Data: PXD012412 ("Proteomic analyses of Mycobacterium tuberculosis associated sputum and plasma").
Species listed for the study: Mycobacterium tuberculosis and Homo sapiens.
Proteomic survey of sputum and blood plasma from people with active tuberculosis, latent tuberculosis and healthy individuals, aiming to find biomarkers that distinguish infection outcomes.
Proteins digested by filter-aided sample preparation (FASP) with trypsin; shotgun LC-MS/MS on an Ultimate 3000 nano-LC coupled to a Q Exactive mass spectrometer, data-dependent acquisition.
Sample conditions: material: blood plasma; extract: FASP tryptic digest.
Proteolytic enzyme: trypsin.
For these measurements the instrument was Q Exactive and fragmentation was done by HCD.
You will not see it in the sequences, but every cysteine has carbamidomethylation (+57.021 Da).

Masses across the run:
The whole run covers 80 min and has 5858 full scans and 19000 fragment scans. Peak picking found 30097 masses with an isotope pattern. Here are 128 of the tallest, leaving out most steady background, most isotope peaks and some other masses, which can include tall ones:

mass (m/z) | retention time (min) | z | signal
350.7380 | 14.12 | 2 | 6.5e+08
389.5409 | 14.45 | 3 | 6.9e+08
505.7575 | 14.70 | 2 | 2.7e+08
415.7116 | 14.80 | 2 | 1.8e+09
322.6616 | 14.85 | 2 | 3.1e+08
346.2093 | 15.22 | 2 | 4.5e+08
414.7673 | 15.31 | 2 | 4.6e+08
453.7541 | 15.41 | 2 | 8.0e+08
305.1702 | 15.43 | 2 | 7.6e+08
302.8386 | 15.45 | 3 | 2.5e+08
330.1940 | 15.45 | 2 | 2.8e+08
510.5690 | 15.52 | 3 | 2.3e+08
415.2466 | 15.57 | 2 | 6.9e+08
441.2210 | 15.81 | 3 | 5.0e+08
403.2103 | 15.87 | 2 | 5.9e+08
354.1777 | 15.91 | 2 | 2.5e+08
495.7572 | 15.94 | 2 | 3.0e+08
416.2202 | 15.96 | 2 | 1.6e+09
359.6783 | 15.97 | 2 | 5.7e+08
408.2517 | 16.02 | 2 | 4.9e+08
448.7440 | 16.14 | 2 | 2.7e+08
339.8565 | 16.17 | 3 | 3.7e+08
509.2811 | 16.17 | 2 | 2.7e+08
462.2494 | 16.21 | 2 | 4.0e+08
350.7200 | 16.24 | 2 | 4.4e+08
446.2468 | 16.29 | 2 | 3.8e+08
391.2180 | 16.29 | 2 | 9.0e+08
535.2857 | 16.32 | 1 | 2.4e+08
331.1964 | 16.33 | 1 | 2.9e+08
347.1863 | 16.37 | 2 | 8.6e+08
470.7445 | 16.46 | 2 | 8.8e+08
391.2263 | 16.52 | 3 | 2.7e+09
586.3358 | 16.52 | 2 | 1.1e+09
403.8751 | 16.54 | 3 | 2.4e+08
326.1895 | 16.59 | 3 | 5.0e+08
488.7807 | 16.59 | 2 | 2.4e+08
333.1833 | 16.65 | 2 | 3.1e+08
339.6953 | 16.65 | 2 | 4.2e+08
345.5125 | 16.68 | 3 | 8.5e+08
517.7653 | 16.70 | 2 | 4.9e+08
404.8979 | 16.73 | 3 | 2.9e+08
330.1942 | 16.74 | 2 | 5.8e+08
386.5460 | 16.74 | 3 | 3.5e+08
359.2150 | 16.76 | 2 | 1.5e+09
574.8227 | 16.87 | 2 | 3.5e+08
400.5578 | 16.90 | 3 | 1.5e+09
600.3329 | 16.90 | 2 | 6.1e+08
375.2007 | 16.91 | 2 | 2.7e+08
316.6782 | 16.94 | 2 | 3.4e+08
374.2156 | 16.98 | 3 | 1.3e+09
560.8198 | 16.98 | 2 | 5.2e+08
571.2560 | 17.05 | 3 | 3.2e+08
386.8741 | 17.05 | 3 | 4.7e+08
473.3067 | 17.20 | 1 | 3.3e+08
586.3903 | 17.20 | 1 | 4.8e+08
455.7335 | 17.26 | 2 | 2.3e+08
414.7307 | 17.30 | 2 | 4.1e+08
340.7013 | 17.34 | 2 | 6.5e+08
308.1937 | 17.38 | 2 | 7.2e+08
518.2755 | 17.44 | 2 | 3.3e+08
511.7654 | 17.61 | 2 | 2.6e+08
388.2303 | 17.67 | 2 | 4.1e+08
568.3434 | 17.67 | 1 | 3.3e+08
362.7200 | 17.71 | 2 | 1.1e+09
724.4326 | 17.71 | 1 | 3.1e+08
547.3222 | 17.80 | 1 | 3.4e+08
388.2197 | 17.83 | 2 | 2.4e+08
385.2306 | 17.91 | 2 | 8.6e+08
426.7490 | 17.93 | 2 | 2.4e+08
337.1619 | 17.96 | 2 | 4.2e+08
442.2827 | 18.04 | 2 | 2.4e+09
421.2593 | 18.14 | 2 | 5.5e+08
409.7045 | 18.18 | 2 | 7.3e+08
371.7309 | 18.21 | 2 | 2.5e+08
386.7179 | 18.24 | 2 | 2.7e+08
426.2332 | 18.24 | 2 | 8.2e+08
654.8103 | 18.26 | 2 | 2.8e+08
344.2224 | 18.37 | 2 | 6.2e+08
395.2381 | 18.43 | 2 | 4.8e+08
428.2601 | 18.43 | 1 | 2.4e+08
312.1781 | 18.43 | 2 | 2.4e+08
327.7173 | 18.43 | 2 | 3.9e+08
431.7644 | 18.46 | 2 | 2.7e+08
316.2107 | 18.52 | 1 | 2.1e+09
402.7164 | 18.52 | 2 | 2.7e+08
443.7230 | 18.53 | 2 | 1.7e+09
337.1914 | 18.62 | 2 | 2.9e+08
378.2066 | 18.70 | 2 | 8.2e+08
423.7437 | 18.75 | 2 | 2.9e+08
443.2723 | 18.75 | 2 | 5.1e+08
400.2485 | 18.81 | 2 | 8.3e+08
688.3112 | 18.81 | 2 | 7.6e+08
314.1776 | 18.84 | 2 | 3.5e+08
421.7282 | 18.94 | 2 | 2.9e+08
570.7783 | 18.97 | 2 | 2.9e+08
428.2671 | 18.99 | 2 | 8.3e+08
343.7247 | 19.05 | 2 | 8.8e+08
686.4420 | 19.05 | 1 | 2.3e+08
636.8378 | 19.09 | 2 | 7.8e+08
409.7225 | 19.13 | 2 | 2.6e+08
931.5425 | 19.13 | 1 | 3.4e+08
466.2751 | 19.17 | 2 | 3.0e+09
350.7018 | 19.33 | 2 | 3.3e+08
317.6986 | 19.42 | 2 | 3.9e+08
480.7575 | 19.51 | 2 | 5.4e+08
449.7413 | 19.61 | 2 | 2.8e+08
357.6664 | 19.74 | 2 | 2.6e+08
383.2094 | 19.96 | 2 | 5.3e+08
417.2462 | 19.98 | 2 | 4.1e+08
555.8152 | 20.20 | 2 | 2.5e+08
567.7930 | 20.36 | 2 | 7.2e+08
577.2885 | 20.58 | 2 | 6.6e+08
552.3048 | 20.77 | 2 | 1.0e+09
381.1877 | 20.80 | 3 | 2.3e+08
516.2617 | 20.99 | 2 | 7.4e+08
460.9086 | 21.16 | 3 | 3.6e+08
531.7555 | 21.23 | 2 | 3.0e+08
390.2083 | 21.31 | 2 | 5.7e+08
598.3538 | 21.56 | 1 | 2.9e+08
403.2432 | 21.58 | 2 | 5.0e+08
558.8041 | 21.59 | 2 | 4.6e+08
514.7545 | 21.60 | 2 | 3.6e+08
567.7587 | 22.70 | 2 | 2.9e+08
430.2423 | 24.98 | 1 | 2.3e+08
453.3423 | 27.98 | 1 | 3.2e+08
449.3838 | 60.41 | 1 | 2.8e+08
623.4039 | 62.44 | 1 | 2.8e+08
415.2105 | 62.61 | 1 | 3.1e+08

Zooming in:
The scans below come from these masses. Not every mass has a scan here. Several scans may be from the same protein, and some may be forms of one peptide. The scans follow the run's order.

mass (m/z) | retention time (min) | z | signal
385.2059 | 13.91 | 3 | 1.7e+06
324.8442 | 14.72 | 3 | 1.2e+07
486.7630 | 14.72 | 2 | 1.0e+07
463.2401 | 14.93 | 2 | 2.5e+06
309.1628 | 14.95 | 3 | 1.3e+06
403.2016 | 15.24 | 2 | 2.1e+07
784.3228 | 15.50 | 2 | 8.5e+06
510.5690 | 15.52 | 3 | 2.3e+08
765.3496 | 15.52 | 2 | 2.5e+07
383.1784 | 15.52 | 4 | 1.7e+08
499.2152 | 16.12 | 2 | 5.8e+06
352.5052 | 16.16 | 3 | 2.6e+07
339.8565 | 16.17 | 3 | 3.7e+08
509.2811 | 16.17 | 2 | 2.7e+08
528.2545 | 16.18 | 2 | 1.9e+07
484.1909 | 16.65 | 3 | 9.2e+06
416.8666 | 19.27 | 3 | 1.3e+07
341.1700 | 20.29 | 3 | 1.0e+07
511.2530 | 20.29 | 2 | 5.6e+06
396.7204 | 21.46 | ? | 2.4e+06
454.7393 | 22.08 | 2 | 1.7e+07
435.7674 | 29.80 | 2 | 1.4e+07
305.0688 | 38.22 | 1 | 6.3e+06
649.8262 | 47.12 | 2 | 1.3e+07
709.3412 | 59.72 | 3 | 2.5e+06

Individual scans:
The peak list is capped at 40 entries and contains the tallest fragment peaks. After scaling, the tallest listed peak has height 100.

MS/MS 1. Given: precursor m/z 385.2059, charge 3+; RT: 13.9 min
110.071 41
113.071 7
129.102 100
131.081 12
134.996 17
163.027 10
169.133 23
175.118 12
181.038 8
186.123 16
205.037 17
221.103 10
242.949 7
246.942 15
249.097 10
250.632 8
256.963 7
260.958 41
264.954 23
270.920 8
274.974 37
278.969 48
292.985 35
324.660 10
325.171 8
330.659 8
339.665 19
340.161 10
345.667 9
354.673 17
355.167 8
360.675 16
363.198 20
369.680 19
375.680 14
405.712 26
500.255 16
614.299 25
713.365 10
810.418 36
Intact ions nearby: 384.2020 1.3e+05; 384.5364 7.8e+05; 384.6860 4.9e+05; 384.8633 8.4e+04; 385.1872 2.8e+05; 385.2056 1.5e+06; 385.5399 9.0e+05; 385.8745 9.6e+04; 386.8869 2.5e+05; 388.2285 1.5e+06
Candidate peptides: {"ASGKPVNHSTR": 0.99}
From: Immunoglobulin epsilon heavy chain (P0DOX4) (or a close relative)
Ion assignments:
110.071  H immonium
131.081  a2
175.118  y1
250.632  y4 2+
363.198  y3
405.712  y7 2+
500.255  y4
614.299  y5
713.365  y6
810.418  y7

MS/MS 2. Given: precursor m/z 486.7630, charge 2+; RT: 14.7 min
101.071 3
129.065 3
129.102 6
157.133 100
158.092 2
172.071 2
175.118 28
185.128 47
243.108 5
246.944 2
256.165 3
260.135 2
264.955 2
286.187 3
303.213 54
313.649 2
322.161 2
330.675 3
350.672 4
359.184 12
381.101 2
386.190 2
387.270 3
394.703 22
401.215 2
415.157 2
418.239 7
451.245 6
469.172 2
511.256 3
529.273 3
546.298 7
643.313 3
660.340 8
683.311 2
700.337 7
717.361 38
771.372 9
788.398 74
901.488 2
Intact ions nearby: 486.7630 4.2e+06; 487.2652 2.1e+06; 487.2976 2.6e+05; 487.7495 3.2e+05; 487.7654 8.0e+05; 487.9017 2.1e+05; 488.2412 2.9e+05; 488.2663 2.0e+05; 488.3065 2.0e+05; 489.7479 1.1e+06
Candidate peptides: {"ALAGNQDKR": 0.99}
From: Alpha-2-macroglobulin (A2M, P01023)
Ion assignments:
101.071  Q immonium
129.065  int(AG)
157.133  a2
158.092  y1-NH3
172.071  int(GN)
175.118  y1
185.128  b2
243.108  int(NQ)
256.165  b3
286.187  y2-NH3
303.213  y2
322.161  y5-NH3 2+
330.675  y5 2+
350.672  y6-NH3 2+
359.184  y6 2+
386.190  y7-NH3 2+
394.703  y7 2+
401.215  y3-NH3
415.157  int(GNQD)
418.239  y3
451.245  y8 2+
529.273  y4-NH3
546.298  y4
643.313  y5-NH3
660.340  y5
700.337  y6-NH3
717.361  y6
771.372  y7-NH3
788.398  y7
901.488  y8

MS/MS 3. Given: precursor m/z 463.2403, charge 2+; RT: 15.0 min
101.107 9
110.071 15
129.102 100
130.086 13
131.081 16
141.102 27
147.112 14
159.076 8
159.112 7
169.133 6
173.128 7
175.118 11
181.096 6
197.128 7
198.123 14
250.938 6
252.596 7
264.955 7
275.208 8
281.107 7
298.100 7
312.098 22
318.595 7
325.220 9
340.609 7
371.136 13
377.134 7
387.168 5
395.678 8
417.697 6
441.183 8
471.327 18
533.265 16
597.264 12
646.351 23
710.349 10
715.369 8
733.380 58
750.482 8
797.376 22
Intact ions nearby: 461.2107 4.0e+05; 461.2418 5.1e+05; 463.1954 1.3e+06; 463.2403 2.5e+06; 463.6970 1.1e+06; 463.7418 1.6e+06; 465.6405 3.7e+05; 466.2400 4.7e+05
Candidate peptides: {"KSLSSM(ox)TR": 0.90}
From: Coagulation factor XII (F12, P00748)
Ion assignments:
101.107  a1
175.118  y1
198.123  b2-H2O
533.265  y5-CH4SO
597.264  y5
646.351  y6-CH4SO
710.349  y6
733.380  y7-CH4SO
797.376  y7

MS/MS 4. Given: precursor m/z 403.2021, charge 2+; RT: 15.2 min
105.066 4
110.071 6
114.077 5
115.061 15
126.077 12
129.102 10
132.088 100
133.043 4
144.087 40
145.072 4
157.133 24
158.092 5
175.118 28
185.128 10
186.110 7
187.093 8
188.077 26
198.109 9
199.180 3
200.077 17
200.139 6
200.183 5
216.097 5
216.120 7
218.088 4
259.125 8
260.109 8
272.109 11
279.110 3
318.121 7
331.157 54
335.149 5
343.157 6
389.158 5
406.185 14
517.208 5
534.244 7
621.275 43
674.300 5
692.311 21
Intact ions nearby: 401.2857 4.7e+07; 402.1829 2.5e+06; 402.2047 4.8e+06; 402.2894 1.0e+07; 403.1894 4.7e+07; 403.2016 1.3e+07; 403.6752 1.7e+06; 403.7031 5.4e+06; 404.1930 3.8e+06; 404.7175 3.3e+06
Candidate peptides: {"LASQACR": 0.99}
From: Coagulation factor XII (F12, P00748)
Ion assignments:
133.043  C(cam) immonium
157.133  a2
158.092  y1-NH3
175.118  y1
185.128  b2
318.121  y2-NH3
335.149  y2
389.158  y3-NH3
406.185  y3
534.244  y4
621.275  y5
674.300  y6-H2O
692.311  y6

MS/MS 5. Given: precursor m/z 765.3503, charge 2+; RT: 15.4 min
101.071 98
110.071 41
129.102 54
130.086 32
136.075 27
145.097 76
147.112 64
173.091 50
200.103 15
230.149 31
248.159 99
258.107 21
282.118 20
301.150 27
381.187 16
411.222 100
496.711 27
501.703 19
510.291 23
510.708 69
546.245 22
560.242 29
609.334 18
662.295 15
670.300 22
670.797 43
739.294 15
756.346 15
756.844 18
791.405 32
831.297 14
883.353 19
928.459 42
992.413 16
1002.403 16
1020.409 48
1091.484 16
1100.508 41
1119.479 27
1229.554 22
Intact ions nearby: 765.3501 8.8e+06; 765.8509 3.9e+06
Candidate peptides: {"TAQEGDHGSHVYTK": 0.99}
From: Alpha-2-macroglobulin (A2M, P01023)
Ion assignments:
101.071  Q immonium
110.071  H immonium
129.102  y1-H2O
130.086  y1-NH3
136.075  Y immonium
145.097  a2
147.112  y1
173.091  b2
200.103  int(AQ)
230.149  y2-H2O
248.159  y2
258.107  int(QE)
282.118  int(HGS)
301.150  b3
381.187  int(GSHV)
411.222  y3
501.703  b10-H2O 2+
510.291  y4
510.708  b10 2+
560.242  b11 2+
670.300  y12-H2O 2+
670.797  y12-NH3 2+
739.294  b7
756.346  prec-H2O 2+
756.844  prec-NH3 2+
791.405  y7
883.353  b9
928.459  y8
992.413  a10
1002.403  b10-H2O
1020.409  b10
1091.484  a11
1100.508  y10
1119.479  b11
1229.554  y11

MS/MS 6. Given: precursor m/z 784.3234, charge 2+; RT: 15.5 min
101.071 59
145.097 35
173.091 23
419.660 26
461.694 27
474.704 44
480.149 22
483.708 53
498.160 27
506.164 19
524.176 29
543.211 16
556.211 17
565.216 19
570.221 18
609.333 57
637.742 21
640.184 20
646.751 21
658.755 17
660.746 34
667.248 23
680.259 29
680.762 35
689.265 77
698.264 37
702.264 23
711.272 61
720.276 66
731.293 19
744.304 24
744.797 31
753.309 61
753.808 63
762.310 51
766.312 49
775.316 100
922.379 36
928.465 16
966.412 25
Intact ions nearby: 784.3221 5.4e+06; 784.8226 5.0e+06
Candidate peptides: none found

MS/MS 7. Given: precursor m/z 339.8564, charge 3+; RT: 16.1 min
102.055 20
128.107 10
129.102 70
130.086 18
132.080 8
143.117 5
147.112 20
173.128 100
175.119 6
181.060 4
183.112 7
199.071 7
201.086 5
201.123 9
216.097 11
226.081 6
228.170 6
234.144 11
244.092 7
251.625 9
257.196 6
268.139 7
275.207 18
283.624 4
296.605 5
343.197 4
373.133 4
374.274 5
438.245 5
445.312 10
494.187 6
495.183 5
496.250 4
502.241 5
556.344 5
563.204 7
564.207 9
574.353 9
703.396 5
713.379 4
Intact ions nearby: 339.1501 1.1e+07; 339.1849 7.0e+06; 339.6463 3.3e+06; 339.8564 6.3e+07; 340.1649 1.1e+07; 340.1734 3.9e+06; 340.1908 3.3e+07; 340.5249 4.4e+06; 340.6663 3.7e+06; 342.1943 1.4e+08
Candidate peptides: {"SLNEEAVKK": 0.99}
From: Alpha-2-macroglobulin (A2M, P01023)
Ion assignments:
102.055  E immonium
129.102  y1-H2O
130.086  y1-NH3
147.112  y1
173.128  a2
183.112  b2-H2O
201.086  int(EA)
201.123  b2
216.097  int(NE-CO)
226.081  int(NE-H2O)
228.170  int(VK)
244.092  int(NE)
257.196  y2-H2O
275.207  y2
343.197  y6-H2O 2+
373.133  int(NEE)
374.274  y3
445.312  y4
556.344  y5-H2O
574.353  y5
703.396  y6

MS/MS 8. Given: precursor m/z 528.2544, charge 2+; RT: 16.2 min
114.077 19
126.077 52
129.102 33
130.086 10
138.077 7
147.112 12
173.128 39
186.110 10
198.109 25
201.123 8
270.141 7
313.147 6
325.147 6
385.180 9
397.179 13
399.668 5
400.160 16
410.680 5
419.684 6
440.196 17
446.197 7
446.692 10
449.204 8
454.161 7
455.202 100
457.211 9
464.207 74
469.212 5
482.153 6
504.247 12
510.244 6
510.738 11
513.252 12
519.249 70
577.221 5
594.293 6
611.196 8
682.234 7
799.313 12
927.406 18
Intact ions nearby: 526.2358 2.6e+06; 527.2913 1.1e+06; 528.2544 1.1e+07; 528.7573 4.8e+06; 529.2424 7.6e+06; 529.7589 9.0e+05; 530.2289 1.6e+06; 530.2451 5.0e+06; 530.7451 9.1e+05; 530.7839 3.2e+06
Candidate peptides: {"SLNEEAVKK with a calcium ion in place of two protons (+37.947 Da); the site is not settled": 0.90}
From: Alpha-2-macroglobulin (A2M, P01023)
Ion assignments:
129.102  y1-H2O
130.086  y1-NH3
147.112  y1
173.128  a2
201.123  b2
419.684  y7-NH3 2+
446.197  b8-H2O 2+
446.692  b8-NH3 2+
454.161  a4
455.202  b8 2+
482.153  b4
519.249  prec-H2O 2+
611.196  b5
682.234  b6

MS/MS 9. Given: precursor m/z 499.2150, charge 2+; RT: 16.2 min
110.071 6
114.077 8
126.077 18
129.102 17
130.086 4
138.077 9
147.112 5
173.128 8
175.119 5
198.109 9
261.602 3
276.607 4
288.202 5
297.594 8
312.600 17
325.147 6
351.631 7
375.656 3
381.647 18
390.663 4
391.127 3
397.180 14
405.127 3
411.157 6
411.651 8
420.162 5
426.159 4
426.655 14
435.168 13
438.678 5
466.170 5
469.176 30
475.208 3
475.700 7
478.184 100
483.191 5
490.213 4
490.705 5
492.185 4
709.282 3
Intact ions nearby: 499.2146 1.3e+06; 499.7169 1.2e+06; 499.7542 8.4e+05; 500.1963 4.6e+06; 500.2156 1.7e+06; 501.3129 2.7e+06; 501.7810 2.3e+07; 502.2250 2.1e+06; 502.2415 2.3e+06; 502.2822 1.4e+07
Candidate peptides: {"SPSQADINK with a calcium ion in place of two protons (+37.947 Da); the site is not settled": 0.40, "another sequence or form": 0.60}
From: Apolipoprotein B-100 (APOB, P04114), if the peptide is right
Ion assignments:
129.102  y1-H2O
130.086  y1-NH3
147.112  y1
490.213  prec-H2O 2+
490.705  prec-NH3 2+
709.282  y6-NH3

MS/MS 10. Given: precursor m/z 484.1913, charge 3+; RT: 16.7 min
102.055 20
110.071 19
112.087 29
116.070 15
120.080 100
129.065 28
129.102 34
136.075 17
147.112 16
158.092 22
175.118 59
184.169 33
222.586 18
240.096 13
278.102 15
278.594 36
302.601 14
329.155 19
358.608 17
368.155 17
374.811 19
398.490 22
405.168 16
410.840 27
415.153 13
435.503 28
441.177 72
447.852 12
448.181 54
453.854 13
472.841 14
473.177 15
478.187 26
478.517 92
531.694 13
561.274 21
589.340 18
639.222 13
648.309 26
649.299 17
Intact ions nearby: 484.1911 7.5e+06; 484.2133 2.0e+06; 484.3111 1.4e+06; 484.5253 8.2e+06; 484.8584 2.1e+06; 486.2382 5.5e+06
Candidate peptides: none found

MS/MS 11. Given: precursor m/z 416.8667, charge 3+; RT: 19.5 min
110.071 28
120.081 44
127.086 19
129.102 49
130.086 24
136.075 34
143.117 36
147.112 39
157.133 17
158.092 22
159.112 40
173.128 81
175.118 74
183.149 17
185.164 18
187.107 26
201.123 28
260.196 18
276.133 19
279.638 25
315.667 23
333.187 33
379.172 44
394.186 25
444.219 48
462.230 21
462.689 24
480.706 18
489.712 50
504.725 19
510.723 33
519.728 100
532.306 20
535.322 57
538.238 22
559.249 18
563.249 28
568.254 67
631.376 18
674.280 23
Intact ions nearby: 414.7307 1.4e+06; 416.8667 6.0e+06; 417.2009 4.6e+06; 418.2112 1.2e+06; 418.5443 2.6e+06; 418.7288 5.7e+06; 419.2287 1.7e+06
Candidate peptides: {"LPPNVVEESAR with a calcium ion in place of two protons (+37.947 Da) (unlocalised)": 0.90}
From: Alpha-2-macroglobulin (A2M, P01023)
Ion assignments:
158.092  y1-NH3
175.118  y1
183.149  a2
333.187  y3
379.172  y10 3+
444.219  y4-H2O
462.230  y4
462.689  y8-NH3 2+
510.723  y9-H2O 2+
519.728  y9 2+
559.249  y10-H2O 2+
568.254  y10 2+
674.280  int(PPNVVE(ca))

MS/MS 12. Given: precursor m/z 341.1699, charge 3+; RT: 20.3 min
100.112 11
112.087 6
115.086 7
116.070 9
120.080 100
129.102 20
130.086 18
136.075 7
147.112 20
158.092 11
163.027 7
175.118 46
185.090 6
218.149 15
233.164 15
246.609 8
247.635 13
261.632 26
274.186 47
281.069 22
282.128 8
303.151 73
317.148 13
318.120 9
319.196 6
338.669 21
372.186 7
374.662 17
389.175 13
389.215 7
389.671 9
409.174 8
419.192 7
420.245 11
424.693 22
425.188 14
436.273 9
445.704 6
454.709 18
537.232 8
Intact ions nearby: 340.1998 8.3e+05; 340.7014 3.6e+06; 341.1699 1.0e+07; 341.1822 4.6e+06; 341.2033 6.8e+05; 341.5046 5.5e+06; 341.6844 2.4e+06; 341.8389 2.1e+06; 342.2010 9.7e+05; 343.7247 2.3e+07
Candidate peptides: {"LAPLAEDVR plus a calcium ion in place of two protons (+37.947 Da), site not determined": 0.90}
From: Apolipoprotein A-IV (APOA4, P06727)
Ion assignments:
112.087  R-NH3 immonium
158.092  y1-NH3
175.118  y1
274.186  y2
372.186  y3-NH3
389.215  y3
419.192  y7 2+
445.704  y8-H2O 2+
454.709  y8 2+

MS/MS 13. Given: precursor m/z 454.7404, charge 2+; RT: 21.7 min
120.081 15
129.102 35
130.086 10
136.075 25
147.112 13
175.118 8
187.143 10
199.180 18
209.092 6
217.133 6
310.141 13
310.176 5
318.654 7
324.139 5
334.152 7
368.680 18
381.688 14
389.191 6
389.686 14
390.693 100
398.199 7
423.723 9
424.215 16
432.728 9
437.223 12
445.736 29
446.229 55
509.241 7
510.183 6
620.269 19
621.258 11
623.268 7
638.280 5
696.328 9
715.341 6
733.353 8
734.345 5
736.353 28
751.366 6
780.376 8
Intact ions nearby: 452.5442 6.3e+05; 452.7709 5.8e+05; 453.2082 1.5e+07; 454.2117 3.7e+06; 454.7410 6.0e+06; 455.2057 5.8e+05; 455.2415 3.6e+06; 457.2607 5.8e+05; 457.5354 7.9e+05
Candidate peptides: {"LLELTGPK plus a calcium ion in place of two protons (+37.947 Da), site not determined": 0.30, "another sequence or form": 0.70}
From: Alpha-1B-glycoprotein (A1BG, P04217), if the peptide is right
Ion assignments:
129.102  y1-H2O
130.086  y1-NH3
147.112  y1
199.180  a2
389.191  y7-H2O 2+
389.686  y7-NH3 2+
398.199  y7 2+
445.736  prec-H2O 2+
446.229  prec-NH3 2+

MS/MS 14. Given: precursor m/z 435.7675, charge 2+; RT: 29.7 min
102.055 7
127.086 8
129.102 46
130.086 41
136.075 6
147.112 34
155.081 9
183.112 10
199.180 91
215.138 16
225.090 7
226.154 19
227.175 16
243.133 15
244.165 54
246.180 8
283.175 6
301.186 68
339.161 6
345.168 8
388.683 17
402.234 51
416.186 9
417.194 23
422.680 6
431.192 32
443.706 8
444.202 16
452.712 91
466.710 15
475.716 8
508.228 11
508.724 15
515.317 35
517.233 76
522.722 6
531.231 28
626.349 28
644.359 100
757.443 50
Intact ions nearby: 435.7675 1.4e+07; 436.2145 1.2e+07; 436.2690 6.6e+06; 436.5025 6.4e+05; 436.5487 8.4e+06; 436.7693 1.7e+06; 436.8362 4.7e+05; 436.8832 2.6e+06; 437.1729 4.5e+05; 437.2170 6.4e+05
Candidate peptides: {"LLELTGPK": 0.99}
From: Alpha-1B-glycoprotein (A1BG, P04217)
Ion assignments:
102.055  E immonium
127.086  int(GP-CO)
129.102  y1-H2O
130.086  y1-NH3
147.112  y1
155.081  int(GP)
199.180  a2
215.138  int(LT)
226.154  y2-H2O
227.175  b2
243.133  int(LE)
244.165  y2
283.175  y3-H2O
301.186  y3
402.234  y4
515.317  y5
626.349  y6-H2O
644.359  y6
757.443  y7

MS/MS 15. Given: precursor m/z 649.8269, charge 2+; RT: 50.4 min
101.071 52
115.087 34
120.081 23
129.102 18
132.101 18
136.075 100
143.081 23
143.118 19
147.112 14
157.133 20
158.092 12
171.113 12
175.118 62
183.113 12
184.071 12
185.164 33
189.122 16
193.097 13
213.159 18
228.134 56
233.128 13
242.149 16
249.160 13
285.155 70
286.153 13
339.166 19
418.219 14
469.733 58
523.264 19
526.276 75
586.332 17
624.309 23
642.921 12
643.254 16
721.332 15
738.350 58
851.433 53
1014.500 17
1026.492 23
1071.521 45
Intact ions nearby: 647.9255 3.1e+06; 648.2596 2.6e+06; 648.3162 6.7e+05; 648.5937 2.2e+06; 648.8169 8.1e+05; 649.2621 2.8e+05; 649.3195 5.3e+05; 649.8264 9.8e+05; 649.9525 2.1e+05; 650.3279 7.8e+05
Candidate peptides: {"(carb)-AIGYLNTGYQR": 0.80, "another sequence or form": 0.20}
From: Alpha-2-macroglobulin (A2M, P01023), if the peptide is right
Ion assignments:
101.071  Q immonium
136.075  Y immonium
143.118  int(IG-CO)
158.092  y1-NH3
171.113  int(IG)
175.118  y1
228.134  b2
285.155  b3
286.153  y2-NH3
523.264  y4
624.309  y5
738.350  y6
851.433  y7
1014.500  y8
1071.521  y9

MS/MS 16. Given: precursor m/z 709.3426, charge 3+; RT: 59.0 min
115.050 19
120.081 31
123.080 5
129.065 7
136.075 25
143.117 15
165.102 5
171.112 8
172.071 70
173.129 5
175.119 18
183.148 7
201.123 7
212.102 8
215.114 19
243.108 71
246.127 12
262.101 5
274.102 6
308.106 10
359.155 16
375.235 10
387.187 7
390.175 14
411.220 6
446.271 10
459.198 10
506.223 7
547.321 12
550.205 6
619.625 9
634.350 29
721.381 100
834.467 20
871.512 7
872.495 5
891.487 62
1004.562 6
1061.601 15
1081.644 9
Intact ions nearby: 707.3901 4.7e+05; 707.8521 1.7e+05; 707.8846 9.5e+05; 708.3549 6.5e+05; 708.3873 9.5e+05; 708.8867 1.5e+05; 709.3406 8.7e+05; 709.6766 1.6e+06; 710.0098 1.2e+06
Candidate peptides: {"(carb)-AGAFCLSEDAGLGISSTASLR": 0.90}
From: Alpha-2-macroglobulin (A2M, P01023) (or a close relative)
Ion assignments:
115.050  b1
120.081  F immonium
129.065  int(GA)
143.117  int(GL-CO)
171.112  int(GL)
172.071  b2
173.129  int(LS-CO)
175.119  y1
201.123  int(LS)
215.114  a3
243.108  b3
308.106  int(FC)
375.235  y3
390.175  b4
446.271  y4
547.321  y5
550.205  b5
634.350  y6
721.381  y7
834.467  y8
891.487  y9
1004.562  y10
1061.601  y11

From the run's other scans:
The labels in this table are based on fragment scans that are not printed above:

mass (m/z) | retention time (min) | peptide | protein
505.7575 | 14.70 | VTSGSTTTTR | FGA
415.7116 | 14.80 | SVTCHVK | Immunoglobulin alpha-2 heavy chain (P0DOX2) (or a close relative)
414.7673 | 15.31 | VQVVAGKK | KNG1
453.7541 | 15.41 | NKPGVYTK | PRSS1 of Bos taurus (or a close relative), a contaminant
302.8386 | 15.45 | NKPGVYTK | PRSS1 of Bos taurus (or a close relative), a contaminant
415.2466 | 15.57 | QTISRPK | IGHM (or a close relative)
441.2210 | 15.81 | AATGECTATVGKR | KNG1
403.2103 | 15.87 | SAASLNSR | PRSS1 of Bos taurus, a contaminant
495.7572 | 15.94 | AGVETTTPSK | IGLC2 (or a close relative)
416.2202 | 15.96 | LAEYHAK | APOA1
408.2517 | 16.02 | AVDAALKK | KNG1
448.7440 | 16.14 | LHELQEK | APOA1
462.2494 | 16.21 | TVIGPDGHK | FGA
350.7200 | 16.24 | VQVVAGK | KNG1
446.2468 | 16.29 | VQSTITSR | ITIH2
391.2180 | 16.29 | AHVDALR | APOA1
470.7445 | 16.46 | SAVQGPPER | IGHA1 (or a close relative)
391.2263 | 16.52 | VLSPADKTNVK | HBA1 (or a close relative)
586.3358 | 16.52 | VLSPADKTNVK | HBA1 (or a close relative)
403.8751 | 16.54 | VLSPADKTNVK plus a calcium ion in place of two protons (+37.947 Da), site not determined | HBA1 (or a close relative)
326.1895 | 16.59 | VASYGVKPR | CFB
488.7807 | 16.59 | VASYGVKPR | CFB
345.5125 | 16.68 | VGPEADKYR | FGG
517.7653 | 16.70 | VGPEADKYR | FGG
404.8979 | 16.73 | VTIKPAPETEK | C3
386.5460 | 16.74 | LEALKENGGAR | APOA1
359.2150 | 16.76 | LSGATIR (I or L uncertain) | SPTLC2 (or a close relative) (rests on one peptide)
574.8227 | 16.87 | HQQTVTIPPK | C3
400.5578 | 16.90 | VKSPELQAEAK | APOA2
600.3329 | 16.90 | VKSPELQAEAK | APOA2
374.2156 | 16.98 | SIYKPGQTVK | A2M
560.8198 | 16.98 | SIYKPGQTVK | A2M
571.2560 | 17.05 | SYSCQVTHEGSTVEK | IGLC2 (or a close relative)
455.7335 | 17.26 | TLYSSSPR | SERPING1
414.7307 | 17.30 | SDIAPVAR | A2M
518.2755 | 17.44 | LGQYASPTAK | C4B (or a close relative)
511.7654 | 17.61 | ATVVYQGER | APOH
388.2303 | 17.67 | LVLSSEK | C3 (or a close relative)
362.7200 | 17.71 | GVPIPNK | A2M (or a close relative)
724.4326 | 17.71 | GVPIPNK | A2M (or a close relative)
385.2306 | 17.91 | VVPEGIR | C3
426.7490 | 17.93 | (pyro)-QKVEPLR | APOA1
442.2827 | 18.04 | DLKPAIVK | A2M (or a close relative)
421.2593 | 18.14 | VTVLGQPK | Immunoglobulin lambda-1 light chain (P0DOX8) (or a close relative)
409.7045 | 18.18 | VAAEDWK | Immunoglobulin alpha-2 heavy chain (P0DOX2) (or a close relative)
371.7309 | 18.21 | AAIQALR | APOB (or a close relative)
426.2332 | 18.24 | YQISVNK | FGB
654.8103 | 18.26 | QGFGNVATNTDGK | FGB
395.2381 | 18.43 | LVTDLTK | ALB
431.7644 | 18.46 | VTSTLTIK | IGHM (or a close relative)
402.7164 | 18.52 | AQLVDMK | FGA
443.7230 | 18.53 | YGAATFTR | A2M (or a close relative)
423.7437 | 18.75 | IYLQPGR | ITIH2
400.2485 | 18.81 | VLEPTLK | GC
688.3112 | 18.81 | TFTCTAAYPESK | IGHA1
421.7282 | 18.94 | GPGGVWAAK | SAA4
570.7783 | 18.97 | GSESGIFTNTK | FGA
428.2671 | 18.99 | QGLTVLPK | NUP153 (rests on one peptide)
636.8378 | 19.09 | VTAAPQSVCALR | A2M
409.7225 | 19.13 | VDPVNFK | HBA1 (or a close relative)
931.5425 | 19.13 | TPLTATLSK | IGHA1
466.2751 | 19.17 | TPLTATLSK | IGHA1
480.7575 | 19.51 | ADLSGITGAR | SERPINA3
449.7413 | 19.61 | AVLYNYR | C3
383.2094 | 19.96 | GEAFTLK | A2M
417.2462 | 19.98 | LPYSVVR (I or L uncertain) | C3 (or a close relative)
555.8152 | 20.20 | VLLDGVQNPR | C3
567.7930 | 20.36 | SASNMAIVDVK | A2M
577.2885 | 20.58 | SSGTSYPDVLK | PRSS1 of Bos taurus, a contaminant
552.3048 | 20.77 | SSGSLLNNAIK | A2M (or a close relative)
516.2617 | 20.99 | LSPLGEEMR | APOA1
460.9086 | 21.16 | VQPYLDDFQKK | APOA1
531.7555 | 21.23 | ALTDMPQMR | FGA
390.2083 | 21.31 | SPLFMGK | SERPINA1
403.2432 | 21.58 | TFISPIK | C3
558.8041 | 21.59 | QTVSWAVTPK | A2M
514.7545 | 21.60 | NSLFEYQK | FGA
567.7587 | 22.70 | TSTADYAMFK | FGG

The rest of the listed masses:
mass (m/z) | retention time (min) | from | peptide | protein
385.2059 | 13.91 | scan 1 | ASGKPVNHSTR | Immunoglobulin epsilon heavy chain (P0DOX4) (or a close relative)
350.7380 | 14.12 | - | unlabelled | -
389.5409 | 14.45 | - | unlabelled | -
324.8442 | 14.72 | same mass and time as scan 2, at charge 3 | ALAGNQDKR | A2M
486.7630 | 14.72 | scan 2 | ALAGNQDKR | A2M
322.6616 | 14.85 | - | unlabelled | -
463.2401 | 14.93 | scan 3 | KSLSSM(ox)TR | F12
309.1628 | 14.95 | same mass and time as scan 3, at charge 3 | KSLSSM(ox)TR | F12
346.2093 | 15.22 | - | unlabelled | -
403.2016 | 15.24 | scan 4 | LASQACR | F12
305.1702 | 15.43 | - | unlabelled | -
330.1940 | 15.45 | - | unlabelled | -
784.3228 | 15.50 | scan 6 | unlabelled | -
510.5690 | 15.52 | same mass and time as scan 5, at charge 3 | TAQEGDHGSHVYTK | A2M
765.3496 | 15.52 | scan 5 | TAQEGDHGSHVYTK | A2M
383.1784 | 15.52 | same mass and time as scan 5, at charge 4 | TAQEGDHGSHVYTK | A2M
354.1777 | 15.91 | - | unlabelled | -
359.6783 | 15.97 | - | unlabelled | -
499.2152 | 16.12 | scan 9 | SPSQADINK with a calcium ion in place of two protons (+37.947 Da); the site is not settled (only a guess) | APOB, if the peptide is right
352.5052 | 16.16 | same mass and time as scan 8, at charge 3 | SLNEEAVKK plus a calcium ion in place of two protons (+37.947 Da), site not determined | A2M
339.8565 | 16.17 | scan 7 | SLNEEAVKK | A2M
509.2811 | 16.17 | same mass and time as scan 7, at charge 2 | SLNEEAVKK | A2M
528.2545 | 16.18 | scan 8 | SLNEEAVKK plus a calcium ion in place of two protons (+37.947 Da), site not determined | A2M
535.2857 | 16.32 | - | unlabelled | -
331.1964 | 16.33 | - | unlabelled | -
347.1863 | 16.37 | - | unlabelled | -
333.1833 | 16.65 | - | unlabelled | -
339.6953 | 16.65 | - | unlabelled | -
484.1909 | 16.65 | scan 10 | unlabelled | -
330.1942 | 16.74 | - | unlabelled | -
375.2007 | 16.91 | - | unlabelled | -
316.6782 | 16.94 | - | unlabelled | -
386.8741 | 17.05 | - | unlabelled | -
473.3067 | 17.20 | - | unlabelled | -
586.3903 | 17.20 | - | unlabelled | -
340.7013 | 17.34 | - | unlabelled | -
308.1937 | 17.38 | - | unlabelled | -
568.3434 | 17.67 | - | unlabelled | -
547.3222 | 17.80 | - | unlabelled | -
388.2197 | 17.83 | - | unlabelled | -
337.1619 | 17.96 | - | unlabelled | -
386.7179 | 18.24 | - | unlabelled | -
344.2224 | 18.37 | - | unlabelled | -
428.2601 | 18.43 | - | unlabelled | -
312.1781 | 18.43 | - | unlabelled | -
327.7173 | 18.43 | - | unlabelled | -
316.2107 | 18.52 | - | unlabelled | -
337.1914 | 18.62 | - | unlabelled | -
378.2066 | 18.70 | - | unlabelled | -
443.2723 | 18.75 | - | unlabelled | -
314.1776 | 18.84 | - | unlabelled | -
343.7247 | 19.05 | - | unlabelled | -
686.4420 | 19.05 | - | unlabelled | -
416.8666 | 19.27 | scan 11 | LPPNVVEESAR plus a calcium ion in place of two protons (+37.947 Da), site not determined | A2M
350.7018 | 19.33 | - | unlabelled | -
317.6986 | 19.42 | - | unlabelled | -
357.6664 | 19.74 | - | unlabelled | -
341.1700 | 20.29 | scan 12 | LAPLAEDVR and a calcium ion in place of two protons (+37.947 Da), position not fixed by the fragments | APOA4
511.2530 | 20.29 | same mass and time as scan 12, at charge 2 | LAPLAEDVR and a calcium ion in place of two protons (+37.947 Da), position not fixed by the fragments | APOA4
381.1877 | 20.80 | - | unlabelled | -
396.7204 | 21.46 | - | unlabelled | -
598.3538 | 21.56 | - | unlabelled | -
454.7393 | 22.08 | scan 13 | LLELTGPK with a calcium ion in place of two protons (+37.947 Da) (unlocalised) (only a guess) | A1BG, if the peptide is right
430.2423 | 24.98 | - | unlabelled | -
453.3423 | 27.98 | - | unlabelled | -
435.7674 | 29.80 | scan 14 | LLELTGPK | A1BG
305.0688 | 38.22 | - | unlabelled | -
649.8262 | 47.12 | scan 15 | (carb)-AIGYLNTGYQR (uncertain) | A2M, if the peptide is right
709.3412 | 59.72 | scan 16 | (carb)-AGAFCLSEDAGLGISSTASLR | A2M (or a close relative)
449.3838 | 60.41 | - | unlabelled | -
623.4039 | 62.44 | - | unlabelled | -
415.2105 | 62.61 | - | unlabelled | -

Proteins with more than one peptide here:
- Scans 2, 5, 7, 8, 11 and 16: 5 peptides of Alpha-2-macroglobulin (A2M, P01023). These scans cover residues 767-787, 935-945, 1134-1147, 1155-1163 and 1169-1177 of its 1474 residues. 1 of the peptides could also come from a close relative. Scan 15 may belong here too.
- Scans 3 and 4: 2 peptides of Coagulation factor XII (F12, P00748). These scans cover residues 173-179 and 365-372 of its 615 residues.